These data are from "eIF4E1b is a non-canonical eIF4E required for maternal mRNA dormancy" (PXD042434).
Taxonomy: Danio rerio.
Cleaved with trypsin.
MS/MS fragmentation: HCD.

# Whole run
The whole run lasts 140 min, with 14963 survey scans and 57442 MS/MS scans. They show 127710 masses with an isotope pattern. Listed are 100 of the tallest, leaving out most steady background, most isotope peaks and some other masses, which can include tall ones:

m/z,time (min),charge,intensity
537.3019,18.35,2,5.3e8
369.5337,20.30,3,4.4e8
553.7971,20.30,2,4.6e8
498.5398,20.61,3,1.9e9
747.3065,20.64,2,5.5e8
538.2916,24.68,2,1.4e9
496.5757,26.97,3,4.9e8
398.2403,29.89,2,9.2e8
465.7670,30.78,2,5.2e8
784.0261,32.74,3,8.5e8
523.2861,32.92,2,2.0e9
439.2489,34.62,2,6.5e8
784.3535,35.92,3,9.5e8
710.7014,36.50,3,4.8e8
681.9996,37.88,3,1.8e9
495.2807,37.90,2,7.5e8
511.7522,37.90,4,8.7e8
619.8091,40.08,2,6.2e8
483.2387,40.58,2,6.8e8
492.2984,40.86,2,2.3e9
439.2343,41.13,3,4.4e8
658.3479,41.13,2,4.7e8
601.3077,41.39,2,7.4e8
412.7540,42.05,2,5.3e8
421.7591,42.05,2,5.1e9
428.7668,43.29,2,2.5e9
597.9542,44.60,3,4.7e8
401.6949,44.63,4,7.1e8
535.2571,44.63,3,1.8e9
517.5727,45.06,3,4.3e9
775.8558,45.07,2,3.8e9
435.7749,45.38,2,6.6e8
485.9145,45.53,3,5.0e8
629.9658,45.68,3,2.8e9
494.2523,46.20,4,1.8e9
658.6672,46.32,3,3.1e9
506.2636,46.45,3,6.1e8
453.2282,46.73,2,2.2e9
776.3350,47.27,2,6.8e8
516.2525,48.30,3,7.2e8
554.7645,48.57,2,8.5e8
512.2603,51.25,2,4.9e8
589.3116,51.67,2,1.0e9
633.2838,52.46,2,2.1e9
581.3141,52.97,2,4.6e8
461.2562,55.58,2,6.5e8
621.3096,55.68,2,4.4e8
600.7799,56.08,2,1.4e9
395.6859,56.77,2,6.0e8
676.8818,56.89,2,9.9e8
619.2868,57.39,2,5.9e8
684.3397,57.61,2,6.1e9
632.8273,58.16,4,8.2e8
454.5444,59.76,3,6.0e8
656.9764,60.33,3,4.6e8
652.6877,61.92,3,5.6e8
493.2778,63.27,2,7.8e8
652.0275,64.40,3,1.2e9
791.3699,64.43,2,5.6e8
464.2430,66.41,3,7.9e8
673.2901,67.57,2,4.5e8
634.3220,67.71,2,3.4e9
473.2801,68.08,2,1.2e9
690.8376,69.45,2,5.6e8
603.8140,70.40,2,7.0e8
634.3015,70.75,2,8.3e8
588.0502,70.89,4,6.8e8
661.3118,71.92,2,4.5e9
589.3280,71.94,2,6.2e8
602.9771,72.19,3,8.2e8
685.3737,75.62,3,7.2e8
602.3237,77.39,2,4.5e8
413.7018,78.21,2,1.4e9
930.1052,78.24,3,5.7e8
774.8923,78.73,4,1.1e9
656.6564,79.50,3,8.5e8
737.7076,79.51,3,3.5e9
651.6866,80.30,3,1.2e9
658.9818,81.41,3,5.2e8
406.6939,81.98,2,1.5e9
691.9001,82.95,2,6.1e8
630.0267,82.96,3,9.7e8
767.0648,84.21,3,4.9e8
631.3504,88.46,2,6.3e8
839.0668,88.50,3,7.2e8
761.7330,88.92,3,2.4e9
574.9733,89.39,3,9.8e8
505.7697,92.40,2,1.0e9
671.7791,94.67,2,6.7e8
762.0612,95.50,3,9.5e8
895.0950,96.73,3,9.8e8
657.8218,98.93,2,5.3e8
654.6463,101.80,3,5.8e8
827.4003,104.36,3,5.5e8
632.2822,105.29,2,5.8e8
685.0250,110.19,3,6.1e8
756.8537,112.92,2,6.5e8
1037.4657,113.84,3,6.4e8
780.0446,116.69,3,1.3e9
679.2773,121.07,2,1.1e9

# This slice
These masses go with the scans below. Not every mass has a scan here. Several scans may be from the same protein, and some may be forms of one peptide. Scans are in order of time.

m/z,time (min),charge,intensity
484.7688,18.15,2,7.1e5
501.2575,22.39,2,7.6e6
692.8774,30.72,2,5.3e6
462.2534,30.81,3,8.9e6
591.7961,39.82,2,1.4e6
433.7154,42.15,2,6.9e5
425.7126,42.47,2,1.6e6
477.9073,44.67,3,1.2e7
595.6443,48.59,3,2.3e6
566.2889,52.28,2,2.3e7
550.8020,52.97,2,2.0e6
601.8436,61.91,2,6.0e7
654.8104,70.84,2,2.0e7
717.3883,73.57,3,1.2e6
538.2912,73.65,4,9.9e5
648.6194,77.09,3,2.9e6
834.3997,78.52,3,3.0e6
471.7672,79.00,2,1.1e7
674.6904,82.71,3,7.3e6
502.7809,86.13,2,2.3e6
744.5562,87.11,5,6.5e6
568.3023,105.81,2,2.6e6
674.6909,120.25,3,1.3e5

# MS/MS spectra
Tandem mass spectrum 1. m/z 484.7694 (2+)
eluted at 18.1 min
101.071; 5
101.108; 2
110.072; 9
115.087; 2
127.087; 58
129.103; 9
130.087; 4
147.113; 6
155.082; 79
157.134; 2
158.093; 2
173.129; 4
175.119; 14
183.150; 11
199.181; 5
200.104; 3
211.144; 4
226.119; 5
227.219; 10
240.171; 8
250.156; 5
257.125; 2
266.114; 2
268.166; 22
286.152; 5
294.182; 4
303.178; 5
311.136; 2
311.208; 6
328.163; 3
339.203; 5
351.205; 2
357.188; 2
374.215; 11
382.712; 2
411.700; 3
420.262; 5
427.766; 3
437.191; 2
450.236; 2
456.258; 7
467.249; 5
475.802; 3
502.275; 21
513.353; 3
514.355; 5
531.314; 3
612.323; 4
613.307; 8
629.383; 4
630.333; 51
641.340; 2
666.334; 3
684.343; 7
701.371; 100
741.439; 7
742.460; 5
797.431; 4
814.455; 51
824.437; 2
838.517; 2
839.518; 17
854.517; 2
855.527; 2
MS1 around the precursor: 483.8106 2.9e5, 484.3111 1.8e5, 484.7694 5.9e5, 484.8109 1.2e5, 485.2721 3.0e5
Sequence: GPLAQQAQR
Confidence: 99%
Fragment assignments: y1 175.119, y2 303.178, y3 374.215, y4 502.275, y5 630.333, y6 701.371, y7 814.455, y8^2 456.258, b2 155.082, b3 268.166, b4 339.203, y1-NH3 158.093, y2-NH3 286.152, y3-NH3 357.188, y5-NH3 613.307, y6-NH3 684.343, y7-NH3 797.431, b3-H2O 250.156, b5-NH3 450.236, a2 127.087, a3 240.171, a4 311.208, PL-CO internal 183.150, AQ internal 200.104, PL internal 211.144, QQ internal 257.125, AQQ internal 328.163, imm. Q 101.071

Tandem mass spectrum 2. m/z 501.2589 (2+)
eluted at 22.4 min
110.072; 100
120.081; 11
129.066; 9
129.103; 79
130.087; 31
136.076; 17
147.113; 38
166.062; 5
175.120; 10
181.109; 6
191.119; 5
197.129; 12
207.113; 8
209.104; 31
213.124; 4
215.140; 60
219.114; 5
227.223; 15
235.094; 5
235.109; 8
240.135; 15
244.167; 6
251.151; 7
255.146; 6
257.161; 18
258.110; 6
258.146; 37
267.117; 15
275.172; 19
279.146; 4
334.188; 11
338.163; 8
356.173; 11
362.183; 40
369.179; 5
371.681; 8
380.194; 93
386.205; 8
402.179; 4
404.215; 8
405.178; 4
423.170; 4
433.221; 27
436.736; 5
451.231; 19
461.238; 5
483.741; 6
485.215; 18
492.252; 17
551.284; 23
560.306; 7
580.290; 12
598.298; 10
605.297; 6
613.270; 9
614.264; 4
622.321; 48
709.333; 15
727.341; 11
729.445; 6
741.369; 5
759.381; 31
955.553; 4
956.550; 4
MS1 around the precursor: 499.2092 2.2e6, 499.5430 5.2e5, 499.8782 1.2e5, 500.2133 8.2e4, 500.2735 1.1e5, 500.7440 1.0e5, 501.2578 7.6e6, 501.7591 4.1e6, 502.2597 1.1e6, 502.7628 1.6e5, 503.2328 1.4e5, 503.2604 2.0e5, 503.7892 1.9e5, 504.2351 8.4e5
Sequence: EIHAFEQK
Confidence: 99%
Fragment assignments: y1 147.113, y2 275.172, y3 404.215, y4 551.284, y5 622.321, y6 759.381, y7^2 436.736, b3 380.194, b4 451.231, b5 598.298, b6 727.341, y1-H2O 129.103, y1-NH3 130.087, y2-H2O 257.161, y2-NH3 258.146, y3-H2O 386.205, y5-NH3 605.297, y6-H2O 741.369, y6-NH3^2 371.681, b3-H2O 362.183, b4-H2O 433.221, b5-H2O 580.290, b6-H2O 709.333, a2 215.140, p-H2O^2 492.252, HA-CO internal 181.109, AF-CO internal 191.119, HA internal 209.104, AF internal 219.114, IH internal 251.151, EQ internal 258.110, HAF internal 356.173, FEQ internal 405.178, HAFE internal 485.215, imm. H 110.072, imm. F 120.081

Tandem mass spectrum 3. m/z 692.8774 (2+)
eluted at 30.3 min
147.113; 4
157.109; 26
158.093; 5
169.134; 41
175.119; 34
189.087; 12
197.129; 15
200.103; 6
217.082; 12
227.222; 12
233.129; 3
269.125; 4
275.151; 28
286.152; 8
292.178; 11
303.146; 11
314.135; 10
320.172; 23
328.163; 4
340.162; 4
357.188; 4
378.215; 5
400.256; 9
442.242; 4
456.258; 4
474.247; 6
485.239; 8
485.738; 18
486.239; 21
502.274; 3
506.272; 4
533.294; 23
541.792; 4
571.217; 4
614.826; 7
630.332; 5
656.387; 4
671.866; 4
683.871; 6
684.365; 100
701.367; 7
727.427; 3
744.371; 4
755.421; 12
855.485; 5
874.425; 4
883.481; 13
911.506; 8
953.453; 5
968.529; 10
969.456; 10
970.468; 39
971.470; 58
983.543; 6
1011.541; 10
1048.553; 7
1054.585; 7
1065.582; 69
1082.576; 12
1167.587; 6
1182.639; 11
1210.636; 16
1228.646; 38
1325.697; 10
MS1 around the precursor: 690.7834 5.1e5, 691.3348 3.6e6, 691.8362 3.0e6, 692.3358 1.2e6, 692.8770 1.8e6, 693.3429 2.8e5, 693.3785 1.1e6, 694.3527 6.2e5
Against scan 1, this peptide measures about 416.22 Da heavier. Recurring here: scan 1's y1, y4, y5, y6 and y8^2. Moved by the same mass: scan 1's b4 to 755.421 (b7 here).
Sequence: RYPGPLAQQAQR
Confidence: 99%
Fragment assignments: y1 175.119, y4 502.274, y5 630.332, y6 701.367, y8 911.506, y8^2 456.258, y9 968.529, y10 1065.582, y10^2 533.294, y11 1228.646, y11^2 614.826, b2 320.172, b4 474.247, b7 755.421, b7^2 378.215, b8 883.481, b8^2 442.242, b9 1011.541, b9^2 506.272, b10 1082.576, b10^2 541.792, b11 1210.636, y1-H2O 157.109, y1-NH3 158.093, y2-NH3 286.152, y3-NH3 357.188, y10-NH3 1048.553, b2-NH3 303.146, a2 292.178, a7 727.427, a8 855.485, a9 983.543, a10 1054.585, a11 1182.639, p-H2O^2 683.871, p-NH3^2 684.365, AQ internal 200.103, AQQ internal 328.163

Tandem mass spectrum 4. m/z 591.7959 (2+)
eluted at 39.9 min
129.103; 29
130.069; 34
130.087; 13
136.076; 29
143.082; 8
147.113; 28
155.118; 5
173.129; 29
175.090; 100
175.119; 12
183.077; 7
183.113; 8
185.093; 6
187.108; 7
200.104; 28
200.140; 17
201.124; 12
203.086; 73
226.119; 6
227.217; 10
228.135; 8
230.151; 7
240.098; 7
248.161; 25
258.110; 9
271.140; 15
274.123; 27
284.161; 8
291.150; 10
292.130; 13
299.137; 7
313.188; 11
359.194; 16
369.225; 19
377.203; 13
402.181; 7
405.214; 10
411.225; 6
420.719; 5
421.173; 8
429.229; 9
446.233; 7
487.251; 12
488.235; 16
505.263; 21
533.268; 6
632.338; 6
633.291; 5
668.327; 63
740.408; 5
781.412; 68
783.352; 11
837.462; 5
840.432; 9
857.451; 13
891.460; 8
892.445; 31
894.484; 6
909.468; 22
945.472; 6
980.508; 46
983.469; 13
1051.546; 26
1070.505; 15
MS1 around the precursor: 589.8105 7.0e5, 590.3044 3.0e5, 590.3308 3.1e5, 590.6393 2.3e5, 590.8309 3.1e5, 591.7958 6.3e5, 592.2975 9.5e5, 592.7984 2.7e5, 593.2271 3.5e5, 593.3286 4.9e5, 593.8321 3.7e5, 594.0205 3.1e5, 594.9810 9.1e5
Sequence: MAAQLYQETK
Confidence: 99%
Fragment assignments: y1 147.113, y2 248.161, y3 377.203, y4 505.263, y5 668.327, y6 781.412, y7 909.468, y8 980.508, y9 1051.546, b2 203.086, b3 274.123, b4 402.181, y1-H2O 129.103, y1-NH3 130.087, y2-H2O 230.151, y3-H2O 359.194, y4-H2O 487.251, y4-NH3 488.235, y7-H2O 891.460, y7-NH3 892.445, y7-H2O^2 446.233, a2 175.090, AA internal 143.082, AQ internal 200.104, QE-H2O internal 240.098, QE internal 258.110, AAQ internal 271.140, YQ internal 292.130, AQL internal 313.188, QLY internal 405.214, YQE internal 421.173, imm. Y 136.076
Likely interfering peptide: LSSLNEEYTK (2+, m/z 592.30): b2 201.124, y3 411.225, y6 783.352, y8 983.469, y9 1070.505

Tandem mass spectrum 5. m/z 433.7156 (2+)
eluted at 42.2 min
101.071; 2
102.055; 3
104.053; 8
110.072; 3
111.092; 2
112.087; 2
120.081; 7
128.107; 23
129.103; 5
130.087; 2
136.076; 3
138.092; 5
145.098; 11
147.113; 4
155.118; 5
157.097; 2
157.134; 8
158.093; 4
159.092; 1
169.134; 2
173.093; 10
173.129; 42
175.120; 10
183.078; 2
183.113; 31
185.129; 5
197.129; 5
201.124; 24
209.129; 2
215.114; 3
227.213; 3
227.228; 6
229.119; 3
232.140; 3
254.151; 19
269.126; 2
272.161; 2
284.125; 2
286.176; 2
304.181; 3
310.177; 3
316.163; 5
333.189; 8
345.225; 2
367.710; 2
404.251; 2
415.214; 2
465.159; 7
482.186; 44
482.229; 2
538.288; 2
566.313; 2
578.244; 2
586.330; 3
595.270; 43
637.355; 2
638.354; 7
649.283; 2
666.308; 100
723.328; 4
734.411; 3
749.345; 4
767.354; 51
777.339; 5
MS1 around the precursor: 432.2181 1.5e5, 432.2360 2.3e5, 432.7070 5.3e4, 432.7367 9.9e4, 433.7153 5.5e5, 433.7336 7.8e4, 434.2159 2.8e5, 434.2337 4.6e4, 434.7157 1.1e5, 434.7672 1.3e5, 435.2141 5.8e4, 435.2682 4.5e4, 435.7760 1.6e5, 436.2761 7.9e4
Sequence: VTALC[+45.9877]TGR
Confidence: 90%
Fragment assignments: y1 175.120, y2 232.140, y3 333.189, y4 482.186, y5 595.270, y6 666.308, y7 767.354, b2 201.124, b3 272.161, y1-NH3 158.093, y2-NH3 215.114, y3-NH3 316.163, y4-NH3 465.159, y5-NH3 578.244, y6-NH3 649.283, y7-H2O 749.345, b2-H2O 183.113, b3-H2O 254.151, a2 173.129, TA-CO internal 145.098, AL-CO internal 157.134, TA internal 173.093, AL internal 185.129, TAL internal 286.176, imm. R-NH3 112.087

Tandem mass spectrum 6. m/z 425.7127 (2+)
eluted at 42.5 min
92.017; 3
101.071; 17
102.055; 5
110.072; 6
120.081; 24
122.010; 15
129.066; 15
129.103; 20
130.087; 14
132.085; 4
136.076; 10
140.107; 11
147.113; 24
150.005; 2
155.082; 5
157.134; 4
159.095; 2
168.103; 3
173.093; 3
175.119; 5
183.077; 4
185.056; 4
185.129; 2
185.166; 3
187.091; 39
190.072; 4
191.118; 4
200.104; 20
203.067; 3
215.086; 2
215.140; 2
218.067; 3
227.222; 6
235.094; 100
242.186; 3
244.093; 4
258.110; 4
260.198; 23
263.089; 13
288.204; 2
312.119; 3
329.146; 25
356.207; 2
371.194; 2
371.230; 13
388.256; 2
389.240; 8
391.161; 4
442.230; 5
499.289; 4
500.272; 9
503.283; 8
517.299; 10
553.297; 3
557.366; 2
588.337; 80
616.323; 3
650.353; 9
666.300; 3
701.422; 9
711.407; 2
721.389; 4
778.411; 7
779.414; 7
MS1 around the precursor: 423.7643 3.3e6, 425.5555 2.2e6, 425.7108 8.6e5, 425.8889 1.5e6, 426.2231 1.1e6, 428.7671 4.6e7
Sequence: C[+45.9877]LAQELK
Confidence: 90%
Fragment assignments: y1 147.113, y2 260.198, y3 389.240, y4 517.299, y5 588.337, y6 701.422, b2 263.089, y1-H2O 129.103, y1-NH3 130.087, y2-H2O 242.186, y3-H2O 371.230, y4-H2O 499.289, y4-NH3 500.272, a1 122.010, a2 235.094, LA-CO internal 157.134, LA internal 185.129, AQ internal 200.104, QE internal 258.110, AQE internal 329.146, QEL internal 371.194, LAQE internal 442.230, imm. Q 101.071, imm. E 102.055

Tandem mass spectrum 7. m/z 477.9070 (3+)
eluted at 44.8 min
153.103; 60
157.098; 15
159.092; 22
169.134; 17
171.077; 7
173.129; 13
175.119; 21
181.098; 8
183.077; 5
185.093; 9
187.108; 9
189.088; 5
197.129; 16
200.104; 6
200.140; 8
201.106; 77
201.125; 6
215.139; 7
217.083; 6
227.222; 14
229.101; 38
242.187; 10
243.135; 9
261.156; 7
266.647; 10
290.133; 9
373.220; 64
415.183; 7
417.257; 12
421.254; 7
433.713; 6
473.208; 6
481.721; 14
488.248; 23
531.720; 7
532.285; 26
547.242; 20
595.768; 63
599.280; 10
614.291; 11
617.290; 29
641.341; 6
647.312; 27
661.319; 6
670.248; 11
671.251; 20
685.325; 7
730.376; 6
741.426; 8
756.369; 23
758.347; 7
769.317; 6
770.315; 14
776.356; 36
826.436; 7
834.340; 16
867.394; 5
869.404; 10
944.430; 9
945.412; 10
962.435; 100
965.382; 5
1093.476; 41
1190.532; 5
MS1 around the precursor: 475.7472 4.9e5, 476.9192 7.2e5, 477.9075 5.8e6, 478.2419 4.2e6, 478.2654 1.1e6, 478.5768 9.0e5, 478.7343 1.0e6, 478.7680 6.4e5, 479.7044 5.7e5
Sequence: not identified

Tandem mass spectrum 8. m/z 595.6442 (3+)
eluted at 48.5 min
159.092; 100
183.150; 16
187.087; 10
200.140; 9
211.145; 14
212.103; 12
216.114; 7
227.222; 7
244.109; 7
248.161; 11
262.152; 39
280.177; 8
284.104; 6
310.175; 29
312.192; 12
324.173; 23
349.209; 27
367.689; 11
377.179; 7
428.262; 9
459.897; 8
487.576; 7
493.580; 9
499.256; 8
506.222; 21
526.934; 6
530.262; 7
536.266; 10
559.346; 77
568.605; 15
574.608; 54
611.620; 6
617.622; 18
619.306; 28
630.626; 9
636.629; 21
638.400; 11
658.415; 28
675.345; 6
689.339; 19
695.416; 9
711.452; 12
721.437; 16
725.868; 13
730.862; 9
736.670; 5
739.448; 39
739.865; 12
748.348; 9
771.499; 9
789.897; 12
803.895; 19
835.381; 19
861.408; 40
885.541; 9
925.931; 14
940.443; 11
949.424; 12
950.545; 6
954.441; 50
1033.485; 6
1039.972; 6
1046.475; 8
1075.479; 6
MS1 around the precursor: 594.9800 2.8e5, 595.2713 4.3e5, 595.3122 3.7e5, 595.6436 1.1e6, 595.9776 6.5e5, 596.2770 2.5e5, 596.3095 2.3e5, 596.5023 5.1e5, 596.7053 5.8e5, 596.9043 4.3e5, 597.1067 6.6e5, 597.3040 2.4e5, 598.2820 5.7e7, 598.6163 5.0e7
Sequence: ASLRPLTPNSEIEDSR
Confidence: 99%
Fragment assignments: y2 262.152, y3 377.179, y4 506.222, y5 619.306, y6 748.348, y7 835.381, y8 949.424, y9 1046.475, b4 428.262, b6 638.400, b7 739.448, b9 950.545, b7-H2O 721.437, a7 711.452, PLT internal 312.192

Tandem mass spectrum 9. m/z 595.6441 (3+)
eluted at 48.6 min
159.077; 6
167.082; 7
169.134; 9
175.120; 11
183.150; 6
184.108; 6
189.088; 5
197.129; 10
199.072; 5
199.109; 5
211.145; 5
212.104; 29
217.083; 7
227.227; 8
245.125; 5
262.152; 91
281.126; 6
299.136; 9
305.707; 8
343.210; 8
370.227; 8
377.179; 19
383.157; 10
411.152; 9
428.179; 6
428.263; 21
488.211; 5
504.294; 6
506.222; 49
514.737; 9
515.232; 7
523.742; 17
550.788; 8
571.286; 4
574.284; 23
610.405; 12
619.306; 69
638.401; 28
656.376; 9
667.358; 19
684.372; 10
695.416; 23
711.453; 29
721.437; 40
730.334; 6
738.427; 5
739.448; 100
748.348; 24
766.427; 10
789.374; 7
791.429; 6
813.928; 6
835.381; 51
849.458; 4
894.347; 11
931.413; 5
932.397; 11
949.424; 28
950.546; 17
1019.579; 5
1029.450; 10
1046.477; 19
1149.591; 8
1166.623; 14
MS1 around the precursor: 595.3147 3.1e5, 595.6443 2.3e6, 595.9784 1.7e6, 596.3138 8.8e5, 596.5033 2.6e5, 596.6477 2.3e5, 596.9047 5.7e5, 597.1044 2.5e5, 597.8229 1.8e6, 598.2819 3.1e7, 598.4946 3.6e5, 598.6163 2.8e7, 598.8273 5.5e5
The same precursor as scan 8 and at about the same time. Shared peaks include scan 8's y2, y3, y4, y5, y6, y7, y8 and y9.
Sequence: ASLRPLTPNSEIEDSR
Confidence: 99%
Fragment assignments: y1 175.120, y2 262.152, y3 377.179, y4 506.222, y5 619.306, y6 748.348, y7 835.381, y8 949.424, y9 1046.477, y9^2 523.742, y14^2 813.928, b2 159.077, b4 428.263, b6 638.401, b7 739.448, b7^2 370.227, b9 950.546, b11 1166.623, y2-NH3 245.125, y4-H2O 488.211, y6-H2O 730.334, y8-H2O 931.413, y8-NH3 932.397, y9-NH3 1029.450, y9-H2O^2 514.737, y9-NH3^2 515.232, b7-H2O 721.437, b11-NH3 1149.591, a6 610.405, a7 711.453, PL-CO internal 183.150, PN-CO internal 184.108, SE-CO internal 189.088, SE-H2O internal 199.072, TP internal 199.109, PL internal 211.145, PN internal 212.104, SE internal 217.083, PNS-H2O internal 281.126, PNS internal 299.136, PNSE internal 428.179

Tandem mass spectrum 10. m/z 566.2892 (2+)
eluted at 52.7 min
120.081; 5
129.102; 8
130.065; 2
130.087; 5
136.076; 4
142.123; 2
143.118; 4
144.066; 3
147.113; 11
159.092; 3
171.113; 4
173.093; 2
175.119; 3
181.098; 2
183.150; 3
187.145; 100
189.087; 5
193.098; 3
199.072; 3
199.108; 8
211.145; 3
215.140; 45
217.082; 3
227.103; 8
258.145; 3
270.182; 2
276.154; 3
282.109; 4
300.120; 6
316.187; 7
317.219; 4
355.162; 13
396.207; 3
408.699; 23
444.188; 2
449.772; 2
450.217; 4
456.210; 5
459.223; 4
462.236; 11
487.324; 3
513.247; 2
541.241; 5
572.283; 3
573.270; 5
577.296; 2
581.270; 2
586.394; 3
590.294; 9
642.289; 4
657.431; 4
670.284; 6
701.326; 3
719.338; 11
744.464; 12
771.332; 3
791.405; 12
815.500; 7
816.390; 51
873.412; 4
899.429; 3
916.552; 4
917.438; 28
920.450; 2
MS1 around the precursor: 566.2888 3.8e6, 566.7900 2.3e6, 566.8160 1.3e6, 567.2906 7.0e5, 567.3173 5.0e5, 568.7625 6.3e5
Sequence: TLTPEQWEK
Confidence: 99%
Fragment assignments: y1 147.113, y2 276.154, y3 462.236, y4 590.294, y5 719.338, y6 816.390, y6^2 408.699, y7 917.438, y7^2 459.223, b2 215.140, b3 316.187, y1-H2O 129.102, y1-NH3 130.087, y2-H2O 258.145, y4-H2O 572.283, y4-NH3 573.270, y5-H2O 701.326, y7-H2O 899.429, y7-H2O^2 450.217, a2 187.145, TP-CO internal 171.113, TP-H2O internal 181.098, TP internal 199.108, PE internal 227.103, PEQ internal 355.162, EQW internal 444.188, TPEQ internal 456.210, PEQW internal 541.241, PEQWE internal 670.284, imm. W 159.092
Likely interfering peptide: DTTASAVAVGLK (2+, m/z 566.82): b2 217.082, y3 317.219, y5 487.324, y6 586.394, y7 657.431, y8 744.464, y9 815.500, y10 916.552

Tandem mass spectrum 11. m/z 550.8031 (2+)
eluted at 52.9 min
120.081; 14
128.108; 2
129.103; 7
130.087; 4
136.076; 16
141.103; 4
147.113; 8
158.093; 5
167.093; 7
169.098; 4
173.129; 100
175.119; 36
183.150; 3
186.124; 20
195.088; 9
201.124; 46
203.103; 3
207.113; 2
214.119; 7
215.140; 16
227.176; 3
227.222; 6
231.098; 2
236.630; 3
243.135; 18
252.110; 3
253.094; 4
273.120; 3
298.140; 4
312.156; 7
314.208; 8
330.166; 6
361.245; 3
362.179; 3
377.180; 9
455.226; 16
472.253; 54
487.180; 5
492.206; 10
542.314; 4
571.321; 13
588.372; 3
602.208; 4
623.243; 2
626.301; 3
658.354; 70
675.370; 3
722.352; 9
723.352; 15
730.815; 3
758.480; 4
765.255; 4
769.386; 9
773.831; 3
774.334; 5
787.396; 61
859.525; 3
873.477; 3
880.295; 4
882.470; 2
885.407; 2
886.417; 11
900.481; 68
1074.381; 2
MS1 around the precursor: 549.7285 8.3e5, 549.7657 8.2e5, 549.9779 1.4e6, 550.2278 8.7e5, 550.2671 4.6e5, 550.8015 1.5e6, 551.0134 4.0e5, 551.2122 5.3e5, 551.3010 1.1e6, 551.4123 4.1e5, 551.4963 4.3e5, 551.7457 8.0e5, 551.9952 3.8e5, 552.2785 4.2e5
Sequence: SILESVPAER
Confidence: 99%
Fragment assignments: y1 175.119, y4 472.253, y5 571.321, y6 658.354, y7 787.396, y8 900.481, b2 201.124, b3 314.208, y1-NH3 158.093, y4-NH3 455.226, y7-H2O 769.386, y8-H2O 882.470, a2 173.129, PA-CO internal 141.103, PA internal 169.098, LE-CO internal 215.140, IL internal 227.176, LE internal 243.135, PAE internal 298.140, LES-H2O internal 312.156, LES internal 330.166
Likely interfering peptide: QNTGLNITIK (2+, m/z 551.32): y1 147.113, y3 361.245, y5 588.372, y7 758.480, y8 859.525

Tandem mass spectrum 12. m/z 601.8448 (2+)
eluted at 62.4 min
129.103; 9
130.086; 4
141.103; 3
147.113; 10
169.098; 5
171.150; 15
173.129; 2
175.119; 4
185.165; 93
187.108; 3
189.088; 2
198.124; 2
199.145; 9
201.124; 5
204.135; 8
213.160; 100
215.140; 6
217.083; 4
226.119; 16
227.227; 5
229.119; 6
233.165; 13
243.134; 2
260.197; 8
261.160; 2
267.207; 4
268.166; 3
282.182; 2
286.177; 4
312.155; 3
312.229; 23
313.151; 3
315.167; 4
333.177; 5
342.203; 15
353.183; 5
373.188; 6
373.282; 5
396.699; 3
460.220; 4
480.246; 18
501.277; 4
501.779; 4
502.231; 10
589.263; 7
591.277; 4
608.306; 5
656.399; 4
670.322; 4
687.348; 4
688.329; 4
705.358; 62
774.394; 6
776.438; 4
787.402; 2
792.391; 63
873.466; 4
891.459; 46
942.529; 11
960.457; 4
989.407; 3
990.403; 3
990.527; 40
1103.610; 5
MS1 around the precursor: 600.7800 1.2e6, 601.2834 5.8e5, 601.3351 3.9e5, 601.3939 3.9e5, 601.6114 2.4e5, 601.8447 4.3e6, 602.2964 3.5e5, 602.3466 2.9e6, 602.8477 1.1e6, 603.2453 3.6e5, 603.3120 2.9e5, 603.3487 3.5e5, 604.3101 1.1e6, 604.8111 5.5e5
Sequence: VLVVSPQFEGK
Confidence: 99%
Fragment assignments: y1 147.113, y2 204.135, y3 333.177, y4 480.246, y5 608.306, y6 705.358, y6^2 353.183, y7 792.391, y7^2 396.699, y8 891.459, y9 990.527, y10 1103.610, b2 213.160, b3 312.229, y1-H2O 129.103, y1-NH3 130.086, y2-NH3 187.108, y3-H2O 315.167, y5-NH3 591.277, y6-H2O 687.348, y6-NH3 688.329, a2 185.165, VV-CO internal 171.150, PQ-CO internal 198.124, VV internal 199.145, PQ internal 226.119, VVS-H2O internal 268.166, VVS internal 286.177, SPQ internal 313.151, PQF internal 373.188, SPQF internal 460.220, PQFE internal 502.231

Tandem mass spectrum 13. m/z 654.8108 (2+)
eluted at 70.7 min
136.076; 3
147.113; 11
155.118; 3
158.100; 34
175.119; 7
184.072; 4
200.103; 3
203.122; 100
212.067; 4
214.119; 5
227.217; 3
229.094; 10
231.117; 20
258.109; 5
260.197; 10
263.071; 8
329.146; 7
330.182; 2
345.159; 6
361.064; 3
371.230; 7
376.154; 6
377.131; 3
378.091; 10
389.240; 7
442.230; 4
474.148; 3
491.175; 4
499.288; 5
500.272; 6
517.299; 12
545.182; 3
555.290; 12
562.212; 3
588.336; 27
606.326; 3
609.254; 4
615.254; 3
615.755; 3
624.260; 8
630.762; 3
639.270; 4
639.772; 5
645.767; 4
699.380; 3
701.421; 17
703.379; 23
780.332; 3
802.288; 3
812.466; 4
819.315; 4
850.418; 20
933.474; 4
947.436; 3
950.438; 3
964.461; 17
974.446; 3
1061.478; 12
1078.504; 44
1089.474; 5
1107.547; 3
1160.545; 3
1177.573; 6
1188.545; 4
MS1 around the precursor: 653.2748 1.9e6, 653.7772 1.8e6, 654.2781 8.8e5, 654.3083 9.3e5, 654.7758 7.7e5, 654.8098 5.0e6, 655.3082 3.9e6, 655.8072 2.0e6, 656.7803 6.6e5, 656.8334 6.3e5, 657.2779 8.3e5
Relative to scan 6, the neutral mass is about 458.20 Da heavier. Recurring here: scan 6's y1, y2, y3, y4, y5 and y6.
Sequence: MVNNC[+45.9877]LAQELK
Confidence: 90%
Fragment assignments: y1 147.113, y2 260.197, y3 389.240, y4 517.299, y5 588.336, y6 701.421, y7 850.418, y8 964.461, y9 1078.504, y10 1177.573, b2 231.117, b3 345.159, y3-H2O 371.230, y4-H2O 499.288, y4-NH3 500.272, y8-NH3 947.436, y9-NH3 1061.478, y10-NH3 1160.545, a2 203.122, AQ internal 200.103, VN internal 214.119, NN internal 229.094, QE internal 258.109, AQE internal 329.146, NC[+45.9877]L internal 377.131, NNC[+45.9877] internal 378.091, LAQE internal 442.230, NNC[+45.9877]L internal 491.175

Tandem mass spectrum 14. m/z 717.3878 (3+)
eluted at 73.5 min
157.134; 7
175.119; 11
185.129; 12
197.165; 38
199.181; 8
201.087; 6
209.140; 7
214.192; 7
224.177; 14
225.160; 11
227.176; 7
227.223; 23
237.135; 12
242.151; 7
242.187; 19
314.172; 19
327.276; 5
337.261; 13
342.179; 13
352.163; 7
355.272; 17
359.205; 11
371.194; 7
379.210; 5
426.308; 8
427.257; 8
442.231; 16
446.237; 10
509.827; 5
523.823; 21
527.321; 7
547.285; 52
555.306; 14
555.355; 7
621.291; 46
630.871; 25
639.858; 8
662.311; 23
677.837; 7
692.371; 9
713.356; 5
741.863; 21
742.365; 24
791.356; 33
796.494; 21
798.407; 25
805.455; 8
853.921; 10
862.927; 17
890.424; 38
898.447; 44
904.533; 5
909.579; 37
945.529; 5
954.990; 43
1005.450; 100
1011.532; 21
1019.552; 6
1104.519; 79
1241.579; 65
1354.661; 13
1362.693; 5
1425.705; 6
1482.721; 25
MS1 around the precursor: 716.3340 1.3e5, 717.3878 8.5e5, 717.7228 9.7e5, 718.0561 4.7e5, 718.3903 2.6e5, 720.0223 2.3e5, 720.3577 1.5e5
Sequence: KLIAEIGAIHVDVEDTSPSR
Confidence: 99%
Fragment assignments: y1 175.119, y3 359.205, y4 446.237, y5 547.285, y6 662.311, y7 791.356, y8 890.424, y9 1005.450, y10 1104.519, y11 1241.579, y11^2 621.291, y12 1354.661, y12^2 677.837, y13 1425.705, y13^2 713.356, y14 1482.721, y14^2 741.863, y15^2 798.407, y16^2 862.927, y17^2 898.447, y18^2 954.990, y19^2 1011.532, b2 242.187, b3 355.272, b4 426.308, b5 555.355, b8 796.494, b9 909.579, b10^2 523.823, b12^2 630.871, y3-NH3 342.179, y16-H2O^2 853.921, b2-H2O 224.177, b2-NH3 225.160, b3-H2O 337.261, a2 214.192, a3 327.276, IA-CO internal 157.134, IA internal 185.129, LI-CO internal 199.181, AE internal 201.087, HV-CO internal 209.140, LI internal 227.176, HV internal 237.135, IGA internal 242.151, IAE internal 314.172, HVD internal 352.163, AEIG internal 371.194, GAIH internal 379.210, LIAE internal 427.257, y14^2 M+1 742.365

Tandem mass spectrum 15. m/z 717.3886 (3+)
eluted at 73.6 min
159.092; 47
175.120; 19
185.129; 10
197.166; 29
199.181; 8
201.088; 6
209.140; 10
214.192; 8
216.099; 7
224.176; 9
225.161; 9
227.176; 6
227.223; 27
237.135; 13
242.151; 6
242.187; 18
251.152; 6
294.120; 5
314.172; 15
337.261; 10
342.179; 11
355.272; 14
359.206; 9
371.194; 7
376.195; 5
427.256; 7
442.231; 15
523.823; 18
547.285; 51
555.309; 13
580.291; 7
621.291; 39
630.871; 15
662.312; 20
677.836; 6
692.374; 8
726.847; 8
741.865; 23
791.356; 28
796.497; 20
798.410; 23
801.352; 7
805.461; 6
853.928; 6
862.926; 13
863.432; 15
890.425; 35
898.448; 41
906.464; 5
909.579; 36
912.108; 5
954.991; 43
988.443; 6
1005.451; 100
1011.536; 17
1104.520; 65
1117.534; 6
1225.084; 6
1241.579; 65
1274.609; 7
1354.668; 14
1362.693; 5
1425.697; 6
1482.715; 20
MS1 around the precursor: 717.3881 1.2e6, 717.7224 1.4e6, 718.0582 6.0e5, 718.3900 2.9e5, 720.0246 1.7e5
Same precursor as scan 14 and at about the same time. The peaks in common include scan 14's y13, y14, y14^2, y15^2, y16^2, y17^2, y18^2 and y19^2.
Sequence: KLIAEIGAIHVDVEDTSPSR
Confidence: 99%
Fragment assignments: y1 175.120, y3 359.206, y5 547.285, y6 662.312, y7 791.356, y8 890.425, y9 1005.451, y10 1104.520, y11 1241.579, y11^2 621.291, y12 1354.668, y12^2 677.836, y13 1425.697, y14 1482.715, y14^2 741.865, y15^2 798.410, y16^2 862.926, y17^2 898.448, y18^2 954.991, y19^2 1011.536, b2 242.187, b3 355.272, b8 796.497, b9 909.579, b10^2 523.823, b12^2 630.871, y3-NH3 342.179, y16-H2O^2 853.928, b2-H2O 224.176, b2-NH3 225.161, b3-H2O 337.261, a2 214.192, IA internal 185.129, LI-CO internal 199.181, AE internal 201.088, HV-CO internal 209.140, LI internal 227.176, HV internal 237.135, IGA internal 242.151, IH internal 251.152, IAE internal 314.172, AEIG internal 371.194, LIAE internal 427.256, y16^2 M+1 863.432

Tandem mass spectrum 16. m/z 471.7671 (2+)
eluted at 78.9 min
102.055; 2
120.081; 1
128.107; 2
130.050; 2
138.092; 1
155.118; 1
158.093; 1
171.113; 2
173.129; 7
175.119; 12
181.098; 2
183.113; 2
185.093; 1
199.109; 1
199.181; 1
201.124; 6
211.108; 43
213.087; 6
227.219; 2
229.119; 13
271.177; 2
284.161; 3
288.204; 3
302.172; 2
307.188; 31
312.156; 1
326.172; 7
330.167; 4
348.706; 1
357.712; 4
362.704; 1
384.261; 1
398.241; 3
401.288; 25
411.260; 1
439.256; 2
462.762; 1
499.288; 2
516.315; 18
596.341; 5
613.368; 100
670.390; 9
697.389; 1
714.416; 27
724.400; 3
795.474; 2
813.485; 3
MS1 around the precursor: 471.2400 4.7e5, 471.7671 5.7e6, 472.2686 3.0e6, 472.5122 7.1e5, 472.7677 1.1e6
Sequence: (ac)-SVTPDLIR
Confidence: 99%
Fragment assignments: y1 175.119, y2 288.204, y3 401.288, y4 516.315, y5 613.368, y5^2 307.188, y6 714.416, y6^2 357.712, y7 813.485, b1 130.050, b2 229.119, b3 330.167, y1-NH3 158.093, y2-NH3 271.177, y3-NH3 384.261, y4-NH3 499.288, y5-NH3 596.341, y6-NH3 697.389, y6-H2O^2 348.706, y7-H2O 795.474, y7-H2O^2 398.241, b2-H2O 211.108, b3-H2O 312.156, a1 102.055, a2 201.124, a3 302.172, p-H2O^2 462.762, TP-CO internal 171.113, TP-H2O internal 181.098, PD-CO internal 185.093, TP internal 199.109, PD internal 213.087, PDL internal 326.172, PDLI internal 439.256

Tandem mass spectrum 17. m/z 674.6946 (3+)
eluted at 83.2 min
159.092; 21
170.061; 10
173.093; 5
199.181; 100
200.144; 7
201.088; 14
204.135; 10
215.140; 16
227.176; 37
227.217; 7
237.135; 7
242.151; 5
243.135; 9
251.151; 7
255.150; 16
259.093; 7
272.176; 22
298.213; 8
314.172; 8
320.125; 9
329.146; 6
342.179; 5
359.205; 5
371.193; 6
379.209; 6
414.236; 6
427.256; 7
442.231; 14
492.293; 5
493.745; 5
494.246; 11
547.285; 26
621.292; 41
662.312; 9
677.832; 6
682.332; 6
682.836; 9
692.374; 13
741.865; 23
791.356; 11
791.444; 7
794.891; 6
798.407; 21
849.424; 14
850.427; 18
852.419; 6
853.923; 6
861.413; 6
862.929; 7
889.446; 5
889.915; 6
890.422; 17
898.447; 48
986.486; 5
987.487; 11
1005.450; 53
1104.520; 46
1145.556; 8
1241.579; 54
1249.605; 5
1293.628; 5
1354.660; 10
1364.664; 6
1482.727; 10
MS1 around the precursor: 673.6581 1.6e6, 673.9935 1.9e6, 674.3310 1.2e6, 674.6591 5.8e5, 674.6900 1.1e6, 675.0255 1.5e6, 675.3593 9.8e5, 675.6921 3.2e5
Relative to scan 14, this peptide measures about 128.08 Da lighter. Shared peaks include scan 14's y11^2, y12, y12^2, y14, y14^2, y15^2, y16^2 and y17^2.
Sequence: LIAEIGAIHVDVEDTSPSR
Confidence: 90%
Fragment assignments: y3 359.205, y5 547.285, y6 662.312, y7 791.356, y8 890.422, y9 1005.450, y10 1104.520, y11 1241.579, y11^2 621.292, y12 1354.660, y12^2 677.832, y14 1482.727, y14^2 741.865, y15^2 798.407, y16^2 862.929, y17^2 898.447, b2 227.176, b3 298.213, b4 427.256, y3-NH3 342.179, y16-H2O^2 853.923, y17-H2O^2 889.446, a2 199.181, AE-CO internal 173.093, AE internal 201.088, EI-CO internal 215.140, HV internal 237.135, IGA internal 242.151, EI internal 243.135, IH internal 251.151, IAE internal 314.172, AEIG internal 371.193, GAIH internal 379.209

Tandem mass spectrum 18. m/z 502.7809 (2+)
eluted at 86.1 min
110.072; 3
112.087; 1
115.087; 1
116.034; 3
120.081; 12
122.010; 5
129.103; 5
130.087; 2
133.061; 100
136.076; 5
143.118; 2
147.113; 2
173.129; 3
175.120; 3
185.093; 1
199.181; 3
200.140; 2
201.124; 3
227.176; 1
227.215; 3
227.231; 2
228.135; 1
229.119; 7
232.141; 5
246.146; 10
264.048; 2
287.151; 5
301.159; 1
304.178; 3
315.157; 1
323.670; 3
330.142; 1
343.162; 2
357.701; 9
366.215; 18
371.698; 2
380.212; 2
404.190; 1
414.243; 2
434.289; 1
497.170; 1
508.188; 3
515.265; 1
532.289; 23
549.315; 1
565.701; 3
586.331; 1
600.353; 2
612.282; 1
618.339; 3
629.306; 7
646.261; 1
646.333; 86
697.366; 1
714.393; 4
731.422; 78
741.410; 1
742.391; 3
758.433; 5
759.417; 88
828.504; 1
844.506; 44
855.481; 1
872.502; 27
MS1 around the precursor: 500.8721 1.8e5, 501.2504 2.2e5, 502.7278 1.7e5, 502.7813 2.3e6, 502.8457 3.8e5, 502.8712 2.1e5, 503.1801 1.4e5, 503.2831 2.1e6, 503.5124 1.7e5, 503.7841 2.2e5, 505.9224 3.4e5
Sequence: FRLDNLLN
Confidence: 98%
Fragment assignments: y1 133.061, y2 246.146, b2 304.178, b4 532.289, b5 646.333, b5^2 323.670, b6 759.417, b6^2 380.212, b7 872.502, y1-NH3 116.034, y2-H2O 228.135, y2-NH3 229.119, b2-NH3 287.151, b4-NH3 515.265, b5-NH3 629.306, b5-NH3^2 315.157, b6-H2O 741.410, b6-NH3 742.391, b6-NH3^2 371.698, b7-NH3 855.481, a5 618.339, a6 731.422, a7 844.506, LL-CO internal 199.181, LL internal 227.176, LDN internal 343.162, imm. R-NH3 112.087, imm. F 120.081

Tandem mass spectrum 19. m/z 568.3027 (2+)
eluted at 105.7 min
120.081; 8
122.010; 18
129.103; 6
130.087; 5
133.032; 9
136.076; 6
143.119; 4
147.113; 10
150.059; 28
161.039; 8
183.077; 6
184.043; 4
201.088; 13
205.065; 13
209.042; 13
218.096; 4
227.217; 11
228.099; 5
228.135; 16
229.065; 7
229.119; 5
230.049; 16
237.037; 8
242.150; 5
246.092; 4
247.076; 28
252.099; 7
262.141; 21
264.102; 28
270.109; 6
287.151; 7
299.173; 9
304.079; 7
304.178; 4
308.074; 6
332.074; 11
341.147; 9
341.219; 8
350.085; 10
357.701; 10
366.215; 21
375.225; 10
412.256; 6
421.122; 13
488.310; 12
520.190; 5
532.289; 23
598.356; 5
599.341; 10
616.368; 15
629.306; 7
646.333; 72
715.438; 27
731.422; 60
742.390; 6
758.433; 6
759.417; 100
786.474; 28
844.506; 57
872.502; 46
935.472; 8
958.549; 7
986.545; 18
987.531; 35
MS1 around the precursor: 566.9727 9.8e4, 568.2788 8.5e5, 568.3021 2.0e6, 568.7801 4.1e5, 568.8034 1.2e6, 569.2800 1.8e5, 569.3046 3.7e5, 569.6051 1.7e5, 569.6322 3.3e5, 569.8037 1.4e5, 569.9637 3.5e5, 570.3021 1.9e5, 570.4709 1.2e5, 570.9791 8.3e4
Relative to scan 18, the neutral mass is about 131.04 Da heavier. Shared peaks include scan 18's b2, b4, b5, b6 and b7. Moved by the same mass: that scan's y1 to 264.102 (y2 here).
Sequence: FRLDNLLNM
Confidence: 99%
Fragment assignments: y1 150.059, y2 264.102, b2 304.178, b4 532.289, b5 646.333, b6 759.417, b7 872.502, b8 986.545, y2-H2O 246.092, y2-NH3 247.076, b2-NH3 287.151, b5-NH3 629.306, b6-NH3 742.390, a6 731.422, a7 844.506, a8 958.549, NLL internal 341.219, imm. F 120.081

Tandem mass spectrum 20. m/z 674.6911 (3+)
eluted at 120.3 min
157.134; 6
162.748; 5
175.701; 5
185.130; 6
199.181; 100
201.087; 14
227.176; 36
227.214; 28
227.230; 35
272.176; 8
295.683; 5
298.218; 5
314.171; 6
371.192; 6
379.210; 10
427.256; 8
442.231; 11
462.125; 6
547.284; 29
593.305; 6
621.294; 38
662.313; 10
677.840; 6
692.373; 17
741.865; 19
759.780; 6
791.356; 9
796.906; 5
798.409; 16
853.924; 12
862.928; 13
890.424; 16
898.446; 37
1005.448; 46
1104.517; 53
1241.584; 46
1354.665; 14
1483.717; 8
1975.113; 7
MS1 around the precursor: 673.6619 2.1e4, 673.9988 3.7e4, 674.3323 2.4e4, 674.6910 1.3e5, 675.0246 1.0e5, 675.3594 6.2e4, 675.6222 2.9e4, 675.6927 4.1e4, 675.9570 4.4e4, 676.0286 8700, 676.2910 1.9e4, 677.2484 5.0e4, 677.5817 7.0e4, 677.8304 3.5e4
The same precursor as scan 17, but 37 min later. The peaks in common include scan 17's y11, y11^2, y12, y12^2, y14^2, y15^2, y16^2 and y17^2.
Sequence: LIAEIGAIHVDVEDTSPSR
Confidence: 99%
Fragment assignments: y5 547.284, y6 662.313, y7 791.356, y8 890.424, y9 1005.448, y10 1104.517, y11 1241.584, y11^2 621.294, y12 1354.665, y12^2 677.840, y14^2 741.865, y15^2 798.409, y16^2 862.928, y17^2 898.446, b2 227.176, b3 298.218, b4 427.256, y16-H2O^2 853.924, a2 199.181, IA-CO internal 157.134, IA internal 185.130, AE internal 201.087, IAE internal 314.171, AEIG internal 371.192, GAIH internal 379.210

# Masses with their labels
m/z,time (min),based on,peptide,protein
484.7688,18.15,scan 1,GPLAQQAQR,elavl2
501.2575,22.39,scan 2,EIHAFEQK,Uncharacterized protein LOC553698 (Q502F6)
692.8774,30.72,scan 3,RYPGPLAQQAQR,elavl2
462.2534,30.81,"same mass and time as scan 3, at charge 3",RYPGPLAQQAQR,elavl2
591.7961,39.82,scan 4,MAAQLYQETK,adad2
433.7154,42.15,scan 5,VTALC[+45.9877]TGR,adad2
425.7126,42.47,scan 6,C[+45.9877]LAQELK,Uncharacterized protein LOC553698 (Q502F6)
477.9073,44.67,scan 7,not assigned,-
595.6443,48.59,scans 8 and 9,ASLRPLTPNSEIEDSR,adad2
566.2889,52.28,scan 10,TLTPEQWEK,Uncharacterized protein LOC553698 (Q502F6)
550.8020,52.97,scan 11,SILESVPAER,adad2
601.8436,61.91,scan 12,VLVVSPQFEGK,Uncharacterized protein LOC553698 (Q502F6)
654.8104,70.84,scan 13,MVNNC[+45.9877]LAQELK,Uncharacterized protein LOC553698 (Q502F6)
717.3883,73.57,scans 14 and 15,KLIAEIGAIHVDVEDTSPSR,Uncharacterized protein LOC553698 (Q502F6)
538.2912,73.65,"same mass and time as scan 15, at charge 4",KLIAEIGAIHVDVEDTSPSR,Uncharacterized protein LOC553698 (Q502F6)
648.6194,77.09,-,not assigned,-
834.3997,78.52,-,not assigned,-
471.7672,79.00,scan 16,(ac)-SVTPDLIR,Uncharacterized protein LOC553698 (Q502F6)
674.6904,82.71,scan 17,LIAEIGAIHVDVEDTSPSR,Uncharacterized protein LOC553698 (Q502F6)
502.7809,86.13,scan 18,FRLDNLLN,elavl2
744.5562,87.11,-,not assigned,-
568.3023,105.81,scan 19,FRLDNLLNM,elavl2
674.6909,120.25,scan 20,LIAEIGAIHVDVEDTSPSR,Uncharacterized protein LOC553698 (Q502F6)

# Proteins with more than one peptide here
- Scans 1, 3, 18 and 19: 4 peptides of ELAV-like protein (elavl2, A0A2R8S0A2). These scans cover residues 254-274 of its 389 residues.
- Scans 2, 6, 10, 12, 13, 14, 15, 16, 17 and 20: 8 peptides of Uncharacterized protein LOC553698 (zgc:112271, Q502F6). These scans cover residues 2-9, 11-30, 37-47 and 55-82 of its 86 residues.
- Scans 4, 5, 8, 9 and 11: 4 peptides of Adenosine deaminase domain-containing 2 (adad2, A0A1D5NSL4). These scans cover residues 37-52, 149-156, 252-261 and 482-491 of its 517 residues.